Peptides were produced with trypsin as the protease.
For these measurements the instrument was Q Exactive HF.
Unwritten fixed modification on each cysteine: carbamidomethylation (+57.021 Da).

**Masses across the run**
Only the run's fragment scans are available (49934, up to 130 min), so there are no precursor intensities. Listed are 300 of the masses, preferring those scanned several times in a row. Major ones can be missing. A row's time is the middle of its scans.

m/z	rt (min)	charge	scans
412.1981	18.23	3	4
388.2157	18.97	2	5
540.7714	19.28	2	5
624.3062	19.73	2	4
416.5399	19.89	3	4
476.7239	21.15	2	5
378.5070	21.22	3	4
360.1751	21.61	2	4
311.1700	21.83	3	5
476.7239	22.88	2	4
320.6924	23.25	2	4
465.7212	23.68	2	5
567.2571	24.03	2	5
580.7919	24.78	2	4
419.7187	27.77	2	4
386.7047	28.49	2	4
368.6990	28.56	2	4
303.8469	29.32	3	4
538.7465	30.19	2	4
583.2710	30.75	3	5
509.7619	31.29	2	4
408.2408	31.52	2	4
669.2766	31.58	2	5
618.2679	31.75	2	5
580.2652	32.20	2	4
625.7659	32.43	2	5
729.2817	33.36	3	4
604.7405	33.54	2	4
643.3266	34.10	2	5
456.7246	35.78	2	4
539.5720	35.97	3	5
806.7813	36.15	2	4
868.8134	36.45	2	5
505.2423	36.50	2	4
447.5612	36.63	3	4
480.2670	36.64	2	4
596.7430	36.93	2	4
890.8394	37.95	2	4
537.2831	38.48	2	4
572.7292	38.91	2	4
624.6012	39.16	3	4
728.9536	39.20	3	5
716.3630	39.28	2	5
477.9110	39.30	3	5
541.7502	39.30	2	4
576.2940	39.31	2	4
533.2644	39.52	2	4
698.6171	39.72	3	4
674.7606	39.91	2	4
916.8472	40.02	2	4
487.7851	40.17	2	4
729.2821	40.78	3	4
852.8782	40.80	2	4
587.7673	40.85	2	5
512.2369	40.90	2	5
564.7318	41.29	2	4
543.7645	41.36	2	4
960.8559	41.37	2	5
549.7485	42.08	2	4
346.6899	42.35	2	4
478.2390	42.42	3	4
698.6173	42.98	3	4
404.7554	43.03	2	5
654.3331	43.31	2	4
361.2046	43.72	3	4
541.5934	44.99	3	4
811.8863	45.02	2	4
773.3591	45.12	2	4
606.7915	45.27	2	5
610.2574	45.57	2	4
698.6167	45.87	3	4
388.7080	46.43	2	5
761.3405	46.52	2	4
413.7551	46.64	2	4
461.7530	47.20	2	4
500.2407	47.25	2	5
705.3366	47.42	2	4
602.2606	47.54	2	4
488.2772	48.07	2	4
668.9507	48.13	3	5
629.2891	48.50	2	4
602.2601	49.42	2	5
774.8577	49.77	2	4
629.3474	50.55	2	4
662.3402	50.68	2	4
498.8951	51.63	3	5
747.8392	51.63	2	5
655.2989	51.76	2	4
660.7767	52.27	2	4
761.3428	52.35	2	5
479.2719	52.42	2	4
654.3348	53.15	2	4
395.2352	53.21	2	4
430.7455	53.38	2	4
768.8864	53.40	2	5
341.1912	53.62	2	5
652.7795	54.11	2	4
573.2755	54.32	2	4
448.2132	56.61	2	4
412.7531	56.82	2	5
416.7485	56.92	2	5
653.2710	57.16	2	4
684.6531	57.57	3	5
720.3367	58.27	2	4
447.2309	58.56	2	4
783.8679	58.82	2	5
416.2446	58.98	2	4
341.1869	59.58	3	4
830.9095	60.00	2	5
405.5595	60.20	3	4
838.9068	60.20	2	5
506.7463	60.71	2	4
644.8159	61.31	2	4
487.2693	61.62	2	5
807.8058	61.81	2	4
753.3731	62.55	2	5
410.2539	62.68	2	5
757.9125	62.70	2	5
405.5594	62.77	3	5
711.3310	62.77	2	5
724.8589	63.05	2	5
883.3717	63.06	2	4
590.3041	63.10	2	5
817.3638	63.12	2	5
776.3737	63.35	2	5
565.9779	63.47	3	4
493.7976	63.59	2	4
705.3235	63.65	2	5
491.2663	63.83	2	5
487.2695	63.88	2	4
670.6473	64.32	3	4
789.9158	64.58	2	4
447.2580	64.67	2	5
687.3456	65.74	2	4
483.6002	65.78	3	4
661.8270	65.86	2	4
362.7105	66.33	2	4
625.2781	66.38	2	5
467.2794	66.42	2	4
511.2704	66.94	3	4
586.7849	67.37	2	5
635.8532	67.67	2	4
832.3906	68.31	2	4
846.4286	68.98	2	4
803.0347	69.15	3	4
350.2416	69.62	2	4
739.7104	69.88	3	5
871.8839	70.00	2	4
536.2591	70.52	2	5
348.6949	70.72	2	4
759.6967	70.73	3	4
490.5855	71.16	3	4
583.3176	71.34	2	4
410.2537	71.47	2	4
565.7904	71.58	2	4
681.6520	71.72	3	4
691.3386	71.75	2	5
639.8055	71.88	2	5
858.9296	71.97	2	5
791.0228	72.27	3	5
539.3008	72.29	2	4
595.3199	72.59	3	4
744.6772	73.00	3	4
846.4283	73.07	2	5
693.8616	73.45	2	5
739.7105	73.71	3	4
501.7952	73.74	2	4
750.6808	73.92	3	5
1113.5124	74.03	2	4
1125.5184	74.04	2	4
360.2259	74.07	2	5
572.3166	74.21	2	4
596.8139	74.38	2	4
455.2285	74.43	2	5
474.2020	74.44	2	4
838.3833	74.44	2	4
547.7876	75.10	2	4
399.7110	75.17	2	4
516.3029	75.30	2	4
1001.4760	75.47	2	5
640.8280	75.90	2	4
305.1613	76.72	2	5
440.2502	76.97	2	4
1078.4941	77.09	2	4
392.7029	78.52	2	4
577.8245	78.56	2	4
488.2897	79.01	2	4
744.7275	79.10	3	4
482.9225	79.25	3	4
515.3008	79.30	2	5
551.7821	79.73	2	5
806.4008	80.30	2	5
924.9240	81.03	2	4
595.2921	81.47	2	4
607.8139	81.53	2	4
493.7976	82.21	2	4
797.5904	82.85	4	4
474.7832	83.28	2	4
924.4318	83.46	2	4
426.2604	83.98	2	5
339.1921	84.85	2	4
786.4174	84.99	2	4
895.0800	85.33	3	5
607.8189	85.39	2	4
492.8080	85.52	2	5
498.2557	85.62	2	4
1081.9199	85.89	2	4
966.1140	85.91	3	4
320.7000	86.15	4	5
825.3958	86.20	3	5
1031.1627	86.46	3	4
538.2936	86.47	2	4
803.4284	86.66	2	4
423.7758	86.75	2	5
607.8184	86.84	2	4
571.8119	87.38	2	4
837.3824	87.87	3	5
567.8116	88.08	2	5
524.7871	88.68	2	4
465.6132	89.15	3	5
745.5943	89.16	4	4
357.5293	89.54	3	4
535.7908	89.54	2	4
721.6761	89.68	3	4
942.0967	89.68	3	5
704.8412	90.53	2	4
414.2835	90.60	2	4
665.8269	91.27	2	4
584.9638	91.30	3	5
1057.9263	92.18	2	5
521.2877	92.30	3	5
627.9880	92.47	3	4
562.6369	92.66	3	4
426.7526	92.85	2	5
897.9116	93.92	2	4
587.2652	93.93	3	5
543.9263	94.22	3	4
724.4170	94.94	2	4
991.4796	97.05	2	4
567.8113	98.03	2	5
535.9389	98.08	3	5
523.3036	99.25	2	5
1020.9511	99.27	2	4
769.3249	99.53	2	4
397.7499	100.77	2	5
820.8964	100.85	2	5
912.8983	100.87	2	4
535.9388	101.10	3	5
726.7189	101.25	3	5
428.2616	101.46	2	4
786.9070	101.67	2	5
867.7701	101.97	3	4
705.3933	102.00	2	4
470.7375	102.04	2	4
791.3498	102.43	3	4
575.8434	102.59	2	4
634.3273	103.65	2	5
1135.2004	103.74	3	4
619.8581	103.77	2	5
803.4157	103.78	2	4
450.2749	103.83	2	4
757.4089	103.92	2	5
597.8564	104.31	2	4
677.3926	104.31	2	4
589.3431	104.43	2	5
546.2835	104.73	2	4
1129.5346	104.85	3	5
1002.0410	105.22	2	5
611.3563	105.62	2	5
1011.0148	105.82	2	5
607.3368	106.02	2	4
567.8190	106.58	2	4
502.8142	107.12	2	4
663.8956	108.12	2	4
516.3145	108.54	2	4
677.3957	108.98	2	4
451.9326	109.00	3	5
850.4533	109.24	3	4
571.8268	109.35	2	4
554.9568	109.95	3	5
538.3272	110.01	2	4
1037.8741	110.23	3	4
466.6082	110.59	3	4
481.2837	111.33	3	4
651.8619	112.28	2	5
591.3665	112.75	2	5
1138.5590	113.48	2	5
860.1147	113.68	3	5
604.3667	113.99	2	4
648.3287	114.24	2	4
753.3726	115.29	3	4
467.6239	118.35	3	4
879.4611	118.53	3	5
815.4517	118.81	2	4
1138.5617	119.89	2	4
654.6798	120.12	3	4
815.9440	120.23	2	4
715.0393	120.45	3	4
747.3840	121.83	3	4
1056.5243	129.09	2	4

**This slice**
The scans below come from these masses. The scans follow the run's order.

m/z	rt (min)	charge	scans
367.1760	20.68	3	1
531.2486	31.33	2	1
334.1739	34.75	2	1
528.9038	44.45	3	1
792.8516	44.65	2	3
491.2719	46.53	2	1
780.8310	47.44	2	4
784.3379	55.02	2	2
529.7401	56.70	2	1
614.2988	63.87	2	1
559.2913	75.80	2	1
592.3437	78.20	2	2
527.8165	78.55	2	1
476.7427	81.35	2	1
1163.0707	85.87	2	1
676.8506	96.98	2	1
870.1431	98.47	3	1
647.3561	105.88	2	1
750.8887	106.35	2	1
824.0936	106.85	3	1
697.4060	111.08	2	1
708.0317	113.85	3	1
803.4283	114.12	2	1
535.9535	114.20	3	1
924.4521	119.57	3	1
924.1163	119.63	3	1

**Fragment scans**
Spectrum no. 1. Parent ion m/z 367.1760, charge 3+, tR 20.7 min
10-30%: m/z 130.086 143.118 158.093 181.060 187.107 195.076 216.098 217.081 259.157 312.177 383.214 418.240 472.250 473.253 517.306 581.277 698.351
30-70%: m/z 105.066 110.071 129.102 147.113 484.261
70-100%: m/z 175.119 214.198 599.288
Matched peaks:
y1 +R	175.12
y2 +H	312.18
y3 +A	383.21
y4 +T	484.26
y5 +D	599.29
y6 +V	698.35
b2 +SQ	216.10
y1-NH3	158.09
y5-H2O	581.28
int. DT	217.08
imm(H)	110.07
Candidate: SQADVDTAHR
Conf.: almost certain
Other contenders: none close

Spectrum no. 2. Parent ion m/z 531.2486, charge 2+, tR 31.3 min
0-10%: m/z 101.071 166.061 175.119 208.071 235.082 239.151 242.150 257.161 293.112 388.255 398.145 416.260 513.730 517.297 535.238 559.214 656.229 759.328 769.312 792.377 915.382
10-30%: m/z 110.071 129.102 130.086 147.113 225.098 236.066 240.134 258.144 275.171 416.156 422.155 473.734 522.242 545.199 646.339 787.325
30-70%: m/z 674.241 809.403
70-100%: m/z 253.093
Matched peaks:
y1 +K	147.11
y2 +Q	275.17
y3 +L	388.26
y4 +E	517.30
y5 +E	646.34
y6 +Y	809.40
y7^2 +H	473.73
b2 +DH	253.09
b3 +Y	416.16
b4 +E	545.20
b5 +E	674.24
b6 +L	787.33
b7 +Q	915.38
y1-H2O	129.10
y1-NH3	130.09
y2-H2O	257.16
y2-NH3	258.14
y6-NH3	792.38
b2-H2O	235.08
b3-H2O	398.15
b5-H2O	656.23
b6-H2O	769.31
a2	225.10
a6	759.33
precursor-H2O^2	522.24
int. LQ	242.15
int. YE	293.11
int. YEE	422.16
int. YEEL	535.24
int. HYEE	559.21
imm(Q)	101.07
imm(H)	110.07
Candidate: DHYEELQK
Conf.: almost certain
Other contenders: none close

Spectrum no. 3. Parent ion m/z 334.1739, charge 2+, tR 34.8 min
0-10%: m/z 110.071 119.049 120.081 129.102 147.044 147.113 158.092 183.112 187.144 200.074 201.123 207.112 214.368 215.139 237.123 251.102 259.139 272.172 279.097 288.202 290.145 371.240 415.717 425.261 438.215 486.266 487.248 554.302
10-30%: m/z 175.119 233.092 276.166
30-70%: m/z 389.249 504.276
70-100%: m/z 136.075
Matched peaks: no assignments
Candidate: no confident match

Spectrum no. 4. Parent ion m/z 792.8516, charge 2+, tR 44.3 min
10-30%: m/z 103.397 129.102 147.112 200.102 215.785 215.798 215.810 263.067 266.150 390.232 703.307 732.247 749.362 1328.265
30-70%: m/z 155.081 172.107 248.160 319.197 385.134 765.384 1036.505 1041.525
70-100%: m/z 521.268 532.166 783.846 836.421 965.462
Matched peaks:
y1 +K	147.11
y2 +T	248.16
y3 +A	319.20
y4 +A	390.23
y7 +NFN	765.38
y8 +A	836.42
y9 +E	965.46
y10 +A	1036.51
b2 +QA	200.10
y1-H2O	129.10
b4-NH3	385.13
b5-NH3	532.17
b7-NH3	732.25
a2	172.11
precursor-H2O^2	783.85
int. DM(ox)	263.07
Candidate: QASDM(ox)AEANFNAATK
Conf.: almost certain
Other contenders: none close

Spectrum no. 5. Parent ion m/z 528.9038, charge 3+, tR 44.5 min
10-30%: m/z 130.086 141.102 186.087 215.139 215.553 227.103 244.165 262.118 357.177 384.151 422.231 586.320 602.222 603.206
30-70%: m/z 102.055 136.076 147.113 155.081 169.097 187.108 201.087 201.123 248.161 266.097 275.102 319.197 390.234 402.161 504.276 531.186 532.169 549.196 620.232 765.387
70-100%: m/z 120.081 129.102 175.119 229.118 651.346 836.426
Same neutral mass as scan 4, in a different charge state and at about the same time. The peaks in common include scan 4's y1, y2, y3, y4, y7 and y8.
Matched peaks:
y1 +K	147.11
y2 +T	248.16
y3 +A	319.20
y4 +A	390.23
y5 +N	504.28
y6 +F	651.35
y7 +N	765.39
y8 +A	836.43
b4	402.16
b5 +M(ox)	549.20
b6 +A	620.23
y1-H2O	129.10
y1-NH3	130.09
y4-NH3^2	187.11
b4-H2O	384.15
b5-H2O	531.19
b5-NH3	532.17
b6-H2O	602.22
b6-NH3	603.21
int. AN	186.09
int. AE	201.09
int. NF	262.12
imm(E)	102.06
imm(F)	120.08
Candidate: QASDM(ox)AEANFNAATK
Conf.: almost certain
Other contenders: none close

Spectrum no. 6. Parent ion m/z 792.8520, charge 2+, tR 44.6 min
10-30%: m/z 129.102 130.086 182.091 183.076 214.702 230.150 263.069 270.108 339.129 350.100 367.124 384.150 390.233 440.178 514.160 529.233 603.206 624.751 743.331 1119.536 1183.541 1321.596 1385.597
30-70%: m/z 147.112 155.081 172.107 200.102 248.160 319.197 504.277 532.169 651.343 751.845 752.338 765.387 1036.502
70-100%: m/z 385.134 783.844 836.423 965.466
The same neutral mass as scan 5, in a different charge state and at about the same time. The peaks in common include that scan's y1, y2, y3, y4, y5, y6, y7 and y8.
Matched peaks:
y1 +K	147.11
y2 +T	248.16
y3 +A	319.20
y4 +A	390.23
y5 +N	504.28
y6 +F	651.34
y7 +N	765.39
y8 +A	836.42
y9 +E	965.47
y10 +A	1036.50
y11 +M(ox)	1183.54
y13 +SD	1385.60
b2 +QA	200.10
y1-H2O	129.10
y1-NH3	130.09
y2-H2O	230.15
y11-CH4SO	1119.54
y13-CH4SO	1321.60
b2-H2O	182.09
b2-NH3	183.08
b3-NH3	270.11
b4-H2O	384.15
b4-NH3	385.13
b5-NH3	532.17
b6-NH3	603.21
a2	172.11
precursor-H2O^2	783.84
int. DM(ox)	263.07
int. SDM(ox)	350.10
Candidate: QASDM(ox)AEANFNAATK
Conf.: almost certain
Other contenders: none close

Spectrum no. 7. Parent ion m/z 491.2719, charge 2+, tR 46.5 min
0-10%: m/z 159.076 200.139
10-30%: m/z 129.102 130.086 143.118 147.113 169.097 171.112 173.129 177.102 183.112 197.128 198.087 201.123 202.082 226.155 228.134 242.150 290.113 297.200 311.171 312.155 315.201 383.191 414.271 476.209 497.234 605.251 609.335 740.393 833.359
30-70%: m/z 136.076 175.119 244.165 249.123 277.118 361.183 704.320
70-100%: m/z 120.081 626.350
Matched peaks:
y1 +K	147.11
y2 +P	244.17
y3 +A	315.20
y4 +V	414.27
y6 +PD	626.35
y7 +N	740.39
b3 +AGL	242.15
y1-H2O	129.10
y1-NH3	130.09
y2-H2O	226.16
int. PDV	312.16
int. PDVA	383.19
Candidate: AGLNPDVAPK
Conf.: almost certain
Other contenders: none close

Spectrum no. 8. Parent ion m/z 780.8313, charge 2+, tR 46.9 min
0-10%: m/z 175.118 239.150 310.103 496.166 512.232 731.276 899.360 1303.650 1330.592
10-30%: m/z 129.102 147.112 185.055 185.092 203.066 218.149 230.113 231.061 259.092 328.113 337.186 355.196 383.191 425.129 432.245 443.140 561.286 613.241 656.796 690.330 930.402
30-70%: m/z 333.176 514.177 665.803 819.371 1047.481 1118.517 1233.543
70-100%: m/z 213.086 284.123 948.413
Matched peaks:
y1 +K	147.11
y2 +A	218.15
y3 +D	333.18
y4 +V	432.25
y5 +E	561.29
y6 +E	690.33
y7 +E	819.37
y8 +E	948.41
y9 +V	1047.48
y10 +A	1118.52
y11 +D	1233.54
y12 +P	1330.59
y12^2	665.80
b2 +DD	231.06
b3 +P	328.11
b4 +D	443.14
b5 +A	514.18
b6 +V	613.24
y1-H2O	129.10
y8-H2O	930.40
y12-H2O^2	656.80
b3-H2O	310.10
b4-H2O	425.13
b5-H2O	496.17
a2	203.07
int. DP-CO	185.09
int. DP	213.09
int. EE	259.09
int. PDA	284.12
int. PDAV	383.19
int. PDAVE	512.23
Candidate: DDPDAVEEEEVDAK
Conf.: almost certain
Other contenders: none close

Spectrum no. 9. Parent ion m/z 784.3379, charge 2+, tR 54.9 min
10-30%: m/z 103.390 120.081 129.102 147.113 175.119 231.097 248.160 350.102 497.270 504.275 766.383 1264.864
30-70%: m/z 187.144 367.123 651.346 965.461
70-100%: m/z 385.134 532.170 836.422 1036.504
Compared with scan 4, this peptide measures about 17.03 Da lighter. The peaks in common include that scan's y1, y2, y8, y9 and y10.
Matched peaks:
y1 +K	147.11
y2 +T	248.16
y5 +NAA	504.28
y6 +F	651.35
y8 +AN	836.42
y9 +E	965.46
y10 +A	1036.50
b4	385.13
b5 +M(ox)	532.17
y1-H2O	129.10
b4-H2O	367.12
int. SDM(ox)	350.10
imm(F)	120.08
Candidate: (pyro)-QASDM(ox)AEANFNAATK
Conf.: almost certain
Other contenders: none close

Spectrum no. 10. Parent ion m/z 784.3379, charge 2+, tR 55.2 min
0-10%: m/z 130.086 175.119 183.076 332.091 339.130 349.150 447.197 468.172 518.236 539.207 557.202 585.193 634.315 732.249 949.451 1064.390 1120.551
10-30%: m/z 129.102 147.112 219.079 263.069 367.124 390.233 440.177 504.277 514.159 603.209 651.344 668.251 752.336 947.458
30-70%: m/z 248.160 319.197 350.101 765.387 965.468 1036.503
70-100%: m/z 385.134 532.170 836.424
Same precursor as scan 9 and at about the same time. Shared peaks include scan 9's b5, y1, y2, y5, y6, y8, y9 and y10.
Matched peaks:
y1 +K	147.11
y2 +T	248.16
y3 +A	319.20
y4 +A	390.23
y5 +N	504.28
y6 +F	651.34
y7 +N	765.39
y8 +A	836.42
y9 +E	965.47
y10 +A	1036.50
b2 +(pyro)-QA	183.08
b4 +SD	385.13
b5 +M(ox)	532.17
b6 +A	603.21
b7 +E	732.25
b10 +ANF	1064.39
y1-H2O	129.10
y1-NH3	130.09
y6-NH3	634.32
y9-H2O	947.46
b4-H2O	367.12
b5-CH4SO	468.17
b5-H2O	514.16
b6-CH4SO	539.21
b6-H2O	585.19
b7-CH4SO	668.25
precursor-CH4SO^2	752.34
int. M(ox)A	219.08
int. DM(ox)	263.07
int. SDM(ox)-H2O	332.09
int. SDM(ox)	350.10
int. ANFN	447.20
Candidate: (pyro)-QASDM(ox)AEANFNAATK
Conf.: almost certain
Other contenders: none close

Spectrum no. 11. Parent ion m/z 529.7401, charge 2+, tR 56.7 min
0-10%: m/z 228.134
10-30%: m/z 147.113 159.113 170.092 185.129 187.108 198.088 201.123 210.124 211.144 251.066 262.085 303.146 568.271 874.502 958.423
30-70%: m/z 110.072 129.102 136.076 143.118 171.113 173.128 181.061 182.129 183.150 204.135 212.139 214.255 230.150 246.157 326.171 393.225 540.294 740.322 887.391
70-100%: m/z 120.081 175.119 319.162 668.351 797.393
Matched peaks:
y1 +R	175.12
y2 +A	246.16
y3 +F	393.23
y4 +F	540.29
y5 +Q	668.35
y6 +E	797.39
b2 +NM(ox)	262.09
b2-CH4SO	198.09
imm(F)	120.08
Candidate: NM(ox)EQFFAR
Conf.: almost certain
Other contenders: none close

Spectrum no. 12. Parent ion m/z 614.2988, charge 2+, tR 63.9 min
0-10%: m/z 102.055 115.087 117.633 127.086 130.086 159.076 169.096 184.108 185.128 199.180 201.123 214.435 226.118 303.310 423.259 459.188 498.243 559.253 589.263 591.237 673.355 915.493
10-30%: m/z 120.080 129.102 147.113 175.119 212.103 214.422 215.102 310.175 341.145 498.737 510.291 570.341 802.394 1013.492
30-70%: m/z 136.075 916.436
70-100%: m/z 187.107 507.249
Matched peaks:
y1 +K	147.11
y2 +Y	310.18
y3 +I	423.26
y4 +S	510.29
y5 +Y	673.36
y6 +E	802.39
y7 +N	916.44
y8 +P	1013.49
y8^2	507.25
b2 +DV	215.10
y1-H2O	129.10
y1-NH3	130.09
y8-H2O^2	498.24
y8-NH3^2	498.74
a2	187.11
int. PN-CO	184.11
int. SI	201.12
int. PN	212.10
int. PNE	341.15
int. PNEYS	591.24
imm(E)	102.06
imm(Y)	136.08
Candidate: DVPNEYSIYK
Conf.: almost certain
Other contenders: none close

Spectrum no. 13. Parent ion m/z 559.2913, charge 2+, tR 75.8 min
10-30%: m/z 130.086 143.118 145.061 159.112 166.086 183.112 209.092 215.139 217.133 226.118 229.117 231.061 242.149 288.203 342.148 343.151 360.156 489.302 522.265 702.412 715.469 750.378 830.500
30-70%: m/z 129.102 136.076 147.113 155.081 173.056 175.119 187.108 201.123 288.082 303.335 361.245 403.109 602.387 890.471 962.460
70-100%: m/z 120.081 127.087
Matched peaks:
y1 +K	147.11
y3 +TL	361.25
y4 +Q	489.30
y5 +I	602.39
y6 +I	715.47
y7 +D	830.50
b2 +DG	173.06
b3 +D	288.08
b4 +D	403.11
y1-H2O	129.10
y1-NH3	130.09
a2	145.06
Candidate: DGDDIIQTLK
Conf.: almost certain
Other contenders: none close

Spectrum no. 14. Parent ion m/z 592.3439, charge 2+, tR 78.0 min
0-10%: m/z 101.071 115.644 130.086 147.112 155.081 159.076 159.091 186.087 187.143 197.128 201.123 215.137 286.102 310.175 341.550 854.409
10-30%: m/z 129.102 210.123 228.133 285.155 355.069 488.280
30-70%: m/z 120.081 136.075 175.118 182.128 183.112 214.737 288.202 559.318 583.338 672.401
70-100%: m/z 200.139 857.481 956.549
Matched peaks:
y1 +R	175.12
y2 +I	288.20
y4 +AE	488.28
y5 +A	559.32
y6 +L	672.40
y8 +GQ	857.48
y9 +V	956.55
b2 +QV	228.13
b2-H2O	210.12
b3-NH3	310.18
a1	101.07
a2	200.14
precursor-H2O^2	583.34
int. GQ	186.09
int. VGQ	285.16
Candidate: QVVGQLAAEIR
Conf.: almost certain
Other contenders: none close

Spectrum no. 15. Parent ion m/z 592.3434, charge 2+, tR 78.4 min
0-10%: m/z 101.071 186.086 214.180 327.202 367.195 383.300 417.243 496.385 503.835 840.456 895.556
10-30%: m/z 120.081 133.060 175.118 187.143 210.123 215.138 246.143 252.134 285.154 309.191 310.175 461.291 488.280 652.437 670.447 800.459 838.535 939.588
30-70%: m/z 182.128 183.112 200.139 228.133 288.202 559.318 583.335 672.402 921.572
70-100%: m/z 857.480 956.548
The same precursor as scan 14 and at about the same time. The peaks in common include scan 14's b2, y1, y2, y4, y5, y6, y8 and y9.
Matched peaks:
y1 +R	175.12
y2 +I	288.20
y3 +E	417.24
y4 +A	488.28
y5 +A	559.32
y6 +L	672.40
y7 +Q	800.46
y8 +G	857.48
y9 +V	956.55
b2 +QV	228.13
b3 +V	327.20
y8-NH3	840.46
b2-H2O	210.12
b3-H2O	309.19
b3-NH3	310.18
b4-NH3	367.20
a1	101.07
a2	200.14
precursor-H2O^2	583.34
int. GQ	186.09
int. VGQ	285.15
Candidate: QVVGQLAAEIR
Conf.: almost certain
Other contenders: none close

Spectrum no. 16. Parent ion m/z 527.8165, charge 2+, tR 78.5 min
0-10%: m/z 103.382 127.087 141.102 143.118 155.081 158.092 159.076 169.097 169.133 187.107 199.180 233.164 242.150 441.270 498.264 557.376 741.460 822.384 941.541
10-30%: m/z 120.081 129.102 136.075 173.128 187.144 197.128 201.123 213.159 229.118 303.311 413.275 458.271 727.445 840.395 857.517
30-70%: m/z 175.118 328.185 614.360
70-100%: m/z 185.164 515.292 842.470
Matched peaks:
y1 +R	175.12
y4 +PVS	458.27
y5 +G	515.29
y6 +V	614.36
y7 +L	727.45
y8 +D	842.47
y9 +V	941.54
b2 +LV	213.16
b3 +D	328.19
b4 +L	441.27
y1-NH3	158.09
y5-NH3	498.26
a2	185.16
a4	413.28
int. GP-CO	127.09
int. GP	155.08
int. VS-H2O	169.10
int. PV-CO	169.13
int. VS	187.11
int. PV	197.13
int. DL-CO	201.12
int. DL	229.12
Candidate: LVDLVGPVSR
Conf.: almost certain
Other contenders: none close

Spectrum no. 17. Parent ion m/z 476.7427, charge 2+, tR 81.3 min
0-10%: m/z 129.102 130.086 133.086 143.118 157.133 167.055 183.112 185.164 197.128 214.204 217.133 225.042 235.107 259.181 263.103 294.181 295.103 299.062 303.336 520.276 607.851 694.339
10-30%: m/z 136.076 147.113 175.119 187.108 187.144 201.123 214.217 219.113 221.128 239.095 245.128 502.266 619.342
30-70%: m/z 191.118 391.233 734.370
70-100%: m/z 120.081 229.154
Matched peaks:
y1 +K	147.11
y2 +F	294.18
y3 +P	391.23
y4 +E	520.28
y5 +V	619.34
y6 +D	734.37
b2 +AF	219.11
y1-H2O	129.10
y1-NH3	130.09
y4-H2O	502.27
a2	191.12
int. PF-CO	217.13
int. FD-CO	235.11
int. PF	245.13
int. FD	263.10
imm(F)	120.08
Candidate: AFDVEPFK
Conf.: almost certain
Other contenders: none close

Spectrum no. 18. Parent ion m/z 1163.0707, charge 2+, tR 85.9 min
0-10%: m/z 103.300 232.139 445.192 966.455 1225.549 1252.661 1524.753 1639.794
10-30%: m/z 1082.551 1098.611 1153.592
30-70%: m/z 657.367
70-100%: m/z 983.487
Matched peaks:
y2 +GR	232.14
y6	657.37
y9 +PND	983.49
y10 +V	1082.55
y11 +A	1153.59
y12 +V	1252.66
y16	1639.79
b4	445.19
y9-NH3	966.46
Candidate: SLDELQDGSQVAVPNDPTNLGR
Conf.: highly likely
Other contenders: none close

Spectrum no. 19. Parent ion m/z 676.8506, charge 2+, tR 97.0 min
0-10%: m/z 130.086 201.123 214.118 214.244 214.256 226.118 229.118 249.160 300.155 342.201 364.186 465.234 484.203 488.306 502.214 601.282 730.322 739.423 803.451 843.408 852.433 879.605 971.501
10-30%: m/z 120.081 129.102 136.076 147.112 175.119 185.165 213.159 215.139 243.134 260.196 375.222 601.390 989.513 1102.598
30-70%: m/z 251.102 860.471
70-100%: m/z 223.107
Matched peaks:
y1 +K	147.11
y2 +I	260.20
y3 +D	375.22
y4 +L	488.31
y5 +L	601.39
y7 +SD	803.45
y8 +G	860.47
y9 +E	989.51
y10 +L	1102.60
b2 +SY	251.10
b3 +L	364.19
y1-H2O	129.10
y1-NH3	130.09
y9-H2O	971.50
a2	223.11
int. DL-CO	201.12
int. LE-CO	215.14
int. DL	229.12
int. LE	243.13
int. LEG	300.16
int. DLL	342.20
imm(Y)	136.08
Candidate: SYLEGSDLLDIK
Conf.: almost certain
Other contenders: none close

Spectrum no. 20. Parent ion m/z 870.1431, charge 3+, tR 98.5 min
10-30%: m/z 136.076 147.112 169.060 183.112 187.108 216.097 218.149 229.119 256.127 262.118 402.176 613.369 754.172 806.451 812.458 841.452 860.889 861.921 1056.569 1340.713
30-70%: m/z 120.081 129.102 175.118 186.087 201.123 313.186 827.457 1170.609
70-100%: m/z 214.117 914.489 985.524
Matched peaks:
y1 +K	147.11
y2 +A	218.15
y7	827.46
y8 +S	914.49
y9 +A	985.52
y10 +A	1056.57
y11 +N	1170.61
y13 +GI	1340.71
b2 +GQ	186.09
b8	841.45
y1-H2O	129.10
y2-NH3	201.12
b2-NH3	169.06
int. SAG	216.10
int. ASP	256.13
int. PSK	313.19
int. PFVGVL	613.37
imm(F)	120.08
Candidate: GQPSKPFVGVLSAGINAASPNK(fo)ELAK
Conf.: less likely
Other contenders: none close

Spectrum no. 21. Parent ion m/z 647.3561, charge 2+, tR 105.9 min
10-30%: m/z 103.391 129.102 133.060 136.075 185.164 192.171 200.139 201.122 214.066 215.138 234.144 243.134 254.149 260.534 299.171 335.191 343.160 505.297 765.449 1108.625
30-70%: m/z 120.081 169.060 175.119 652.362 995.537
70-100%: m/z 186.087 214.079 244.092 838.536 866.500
Matched peaks:
y2 +SK	234.14
y3 +T	335.19
y5 +GL	505.30
y6 +F	652.36
y7 +L	765.45
y8 +T	866.50
y9 +E	995.54
y10 +L	1108.63
b2 +AN	186.09
b3 +L	299.17
y1-H2O	129.10
b2-NH3	169.06
int. TL	215.14
int. LE	243.13
imm(F)	120.08
Candidate: ANLETLFGLTSK
Conf.: almost certain
Other contenders: none close

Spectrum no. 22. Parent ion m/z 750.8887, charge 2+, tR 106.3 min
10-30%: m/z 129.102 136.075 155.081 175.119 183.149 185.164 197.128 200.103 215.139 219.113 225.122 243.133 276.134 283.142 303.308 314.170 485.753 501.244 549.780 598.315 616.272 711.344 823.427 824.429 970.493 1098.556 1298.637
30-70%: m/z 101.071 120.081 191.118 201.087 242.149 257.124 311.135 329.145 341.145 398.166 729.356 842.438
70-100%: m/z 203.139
Matched peaks:
y2 +LA	203.14
b2 +AF	219.11
b3 +G	276.13
b6 +PGA	501.24
b7 +D	616.27
b8 +I	729.36
b9 +L	842.44
b10 +Q	970.49
b11 +Q	1098.56
b13 +AE	1298.64
y3-H2O	314.17
b8-H2O	711.34
b9-H2O	824.43
a2	191.12
int. GP	155.08
int. QA	200.10
int. AE	201.09
int. EL-CO	215.14
int. EL-H2O	225.12
int. LQ	242.15
int. EL	243.13
int. QQ	257.12
int. QAE-H2O	311.14
int. QAE	329.15
int. PGAD	341.15
imm(Q)	101.07
imm(F)	120.08
Candidate: AFGPGADILQQAELA
Conf.: almost certain
Other contenders: none close

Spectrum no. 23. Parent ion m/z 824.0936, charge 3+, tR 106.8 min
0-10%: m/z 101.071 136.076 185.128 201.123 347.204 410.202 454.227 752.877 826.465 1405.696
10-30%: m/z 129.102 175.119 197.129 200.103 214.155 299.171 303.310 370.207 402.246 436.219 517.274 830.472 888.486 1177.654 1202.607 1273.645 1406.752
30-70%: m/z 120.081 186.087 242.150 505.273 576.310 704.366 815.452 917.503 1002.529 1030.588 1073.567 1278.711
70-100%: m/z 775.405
Matched peaks:
y1 +R	175.12
y3 +TA	347.20
y5 +SA	505.27
y6 +A	576.31
y7 +Q	704.37
y8 +A	775.41
y9 +L	888.49
y10 +N	1002.53
y11 +A	1073.57
y12 +E	1202.61
y13 +A	1273.65
b2 +AN	186.09
b3 +L	299.17
b4-NH3	410.20
int. LA	185.13
int. AQ	200.10
int. LQ-CO	214.16
int. LQ	242.15
int. ANLA	370.21
imm(Q)	101.07
Candidate: ANLQSAQATLAQAEANLAQASATAR
Conf.: almost certain
Other contenders: none close

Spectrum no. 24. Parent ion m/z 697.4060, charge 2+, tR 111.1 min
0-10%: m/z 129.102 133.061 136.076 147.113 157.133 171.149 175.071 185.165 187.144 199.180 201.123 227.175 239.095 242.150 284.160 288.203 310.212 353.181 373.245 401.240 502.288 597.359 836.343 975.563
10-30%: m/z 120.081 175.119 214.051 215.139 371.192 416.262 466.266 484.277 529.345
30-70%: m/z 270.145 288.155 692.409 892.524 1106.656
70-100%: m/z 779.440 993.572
Matched peaks:
y1 +R	175.12
y2 +L	288.20
y4 +GA	416.26
y5 +L	529.35
y6 +Y	692.41
y7 +S	779.44
y8 +L	892.52
y9 +T	993.57
y10 +L	1106.66
b2 +SS	175.07
b3 +L	288.16
b4 +L	401.24
b5 +T	502.29
y9-H2O	975.56
b3-H2O	270.15
b5-H2O	484.28
b6-H2O	597.36
a4	373.25
int. LT-CO	187.14
int. LL-CO	199.18
int. SL	201.12
int. LT	215.14
int. LL	227.18
int. LGA	242.15
imm(Y)	136.08
Candidate: SSLLTLSYLGALR
Conf.: almost certain
Other contenders: none close

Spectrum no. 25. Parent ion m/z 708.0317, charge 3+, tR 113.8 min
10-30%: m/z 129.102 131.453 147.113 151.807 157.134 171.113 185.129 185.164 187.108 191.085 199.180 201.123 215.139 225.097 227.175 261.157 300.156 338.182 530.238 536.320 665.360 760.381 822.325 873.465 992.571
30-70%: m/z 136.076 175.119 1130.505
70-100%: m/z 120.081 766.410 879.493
Matched peaks:
y1 +R	175.12
y4 +LFT	536.32
y5 +E	665.36
y6 +T	766.41
y7 +L	879.49
y8 +L	992.57
b2 +SH	225.10
b3 +I	338.18
b10^2	530.24
b11 +A	1130.51
int. AL-CO	157.13
int. AL	185.13
int. VS	187.11
int. LL-CO	199.18
int. LT	215.14
int. LL	227.18
int. LF	261.16
imm(F)	120.08
imm(Y)	136.08
Candidate: SHIVSYAEDGALLTELFTR
Conf.: almost certain
Other contenders: none close

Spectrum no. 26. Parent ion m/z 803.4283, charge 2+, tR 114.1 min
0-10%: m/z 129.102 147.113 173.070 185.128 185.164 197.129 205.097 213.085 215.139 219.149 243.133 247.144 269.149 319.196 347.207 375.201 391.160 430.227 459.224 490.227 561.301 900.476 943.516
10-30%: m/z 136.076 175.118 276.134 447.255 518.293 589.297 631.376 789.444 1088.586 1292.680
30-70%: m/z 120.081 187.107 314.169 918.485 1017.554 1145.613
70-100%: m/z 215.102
Matched peaks:
y1 +K	147.11
y3 +AT	319.20
y4 +Q	447.26
y5 +A	518.29
y6 +L	631.38
y8 +SA	789.44
y9 +E	918.49
y10 +V	1017.55
y11 +A	1088.59
y12 +G	1145.61
y13 +F	1292.68
b2 +DV	215.10
b3 +V	314.17
b6 +FGA	589.30
y1-H2O	129.10
y4-NH3	430.23
y9-H2O	900.48
a2	187.11
a6	561.30
int. AL	185.13
int. FG	205.10
int. VF-CO	219.15
int. VF	247.14
int. FGA	276.13
int. VFGA	375.20
imm(F)	120.08
Candidate: DVVFGAVESALAQATK
Conf.: almost certain
Other contenders: none close

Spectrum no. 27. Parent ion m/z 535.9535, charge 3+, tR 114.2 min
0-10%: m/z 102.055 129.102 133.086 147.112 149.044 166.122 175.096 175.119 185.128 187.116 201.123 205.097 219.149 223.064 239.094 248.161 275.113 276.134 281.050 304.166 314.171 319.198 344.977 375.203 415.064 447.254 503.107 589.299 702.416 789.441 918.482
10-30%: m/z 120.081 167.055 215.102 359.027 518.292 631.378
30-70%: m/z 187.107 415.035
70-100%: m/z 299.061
Same neutral mass as scan 26, in a different charge state and at about the same time. The peaks in common include that scan's b6, y1, y3, y4, y5, y6, y8 and y9.
Matched peaks:
y1 +K	147.11
y2 +T	248.16
y3 +A	319.20
y4 +Q	447.25
y5 +A	518.29
y6 +L	631.38
y7 +A	702.42
y8 +S	789.44
y9 +E	918.48
b2 +DV	215.10
b3 +V	314.17
b6 +FGA	589.30
y1-H2O	129.10
a2	187.11
int. FGA	276.13
int. VFG	304.17
int. VFGA	375.20
imm(E)	102.06
imm(F)	120.08
Candidate: DVVFGAVESALAQATK
Conf.: almost certain
Other contenders: none close

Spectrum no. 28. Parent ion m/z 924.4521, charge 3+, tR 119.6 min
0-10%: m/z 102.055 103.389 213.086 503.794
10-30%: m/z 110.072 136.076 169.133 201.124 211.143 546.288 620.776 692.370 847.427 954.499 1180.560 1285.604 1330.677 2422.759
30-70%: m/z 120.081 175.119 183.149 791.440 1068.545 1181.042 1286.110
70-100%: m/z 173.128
Matched peaks:
y1 +R	175.12
y5	692.37
y6 +V	791.44
y7 +Y	954.50
y8 +N	1068.55
y10 +YV	1330.68
y19^2	1180.56
y21^2 +PL	1285.60
b2 +TV	201.12
a2	173.13
int. PL-CO	183.15
int. PL	211.14
imm(E)	102.06
imm(H)	110.07
imm(F)	120.08
imm(Y)	136.08
y21^2+i	1286.11
Candidate: TVPLSEGEFHLDDYVNYVQEFIR isolated at M+1
Conf.: highly likely
Other contenders: none close

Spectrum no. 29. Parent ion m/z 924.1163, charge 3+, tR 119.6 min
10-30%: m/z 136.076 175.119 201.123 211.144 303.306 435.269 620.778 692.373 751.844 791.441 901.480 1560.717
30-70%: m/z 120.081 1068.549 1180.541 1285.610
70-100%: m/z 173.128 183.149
Matched peaks:
y1 +R	175.12
y3 +FI	435.27
y5 +QE	692.37
y6 +V	791.44
y8 +NY	1068.55
y12	1560.72
y19^2	1180.54
y21^2 +PL	1285.61
b2 +TV	201.12
a2	173.13
int. PL-CO	183.15
int. PL	211.14
imm(F)	120.08
imm(Y)	136.08
Candidate: TVPLSEGEFHLDDYVNYVQEFIR
Conf.: highly likely
Other contenders: none close

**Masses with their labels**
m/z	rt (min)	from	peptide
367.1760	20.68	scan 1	SQADVDTAHR
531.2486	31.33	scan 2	DHYEELQK
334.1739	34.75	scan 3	unknown
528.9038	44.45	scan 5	QASDM(ox)AEANFNAATK
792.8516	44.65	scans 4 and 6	QASDM(ox)AEANFNAATK
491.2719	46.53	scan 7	AGLNPDVAPK
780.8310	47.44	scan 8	DDPDAVEEEEVDAK
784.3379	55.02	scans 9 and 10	(pyro)-QASDM(ox)AEANFNAATK
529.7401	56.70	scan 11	NM(ox)EQFFAR
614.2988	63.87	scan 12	DVPNEYSIYK
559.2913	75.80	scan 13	DGDDIIQTLK
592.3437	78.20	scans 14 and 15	QVVGQLAAEIR
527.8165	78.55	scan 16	LVDLVGPVSR
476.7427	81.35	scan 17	AFDVEPFK
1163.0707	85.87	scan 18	SLDELQDGSQVAVPNDPTNLGR
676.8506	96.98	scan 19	SYLEGSDLLDIK
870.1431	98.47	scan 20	GQPSKPFVGVLSAGINAASPNK(fo)ELAK (only a guess)
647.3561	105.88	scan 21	ANLETLFGLTSK
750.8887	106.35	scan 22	AFGPGADILQQAELA
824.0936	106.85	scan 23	ANLQSAQATLAQAEANLAQASATAR
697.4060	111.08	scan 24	SSLLTLSYLGALR
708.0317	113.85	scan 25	SHIVSYAEDGALLTELFTR
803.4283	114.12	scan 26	DVVFGAVESALAQATK
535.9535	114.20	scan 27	DVVFGAVESALAQATK
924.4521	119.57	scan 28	TVPLSEGEFHLDDYVNYVQEFIR isolated at M+1
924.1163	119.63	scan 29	TVPLSEGEFHLDDYVNYVQEFIR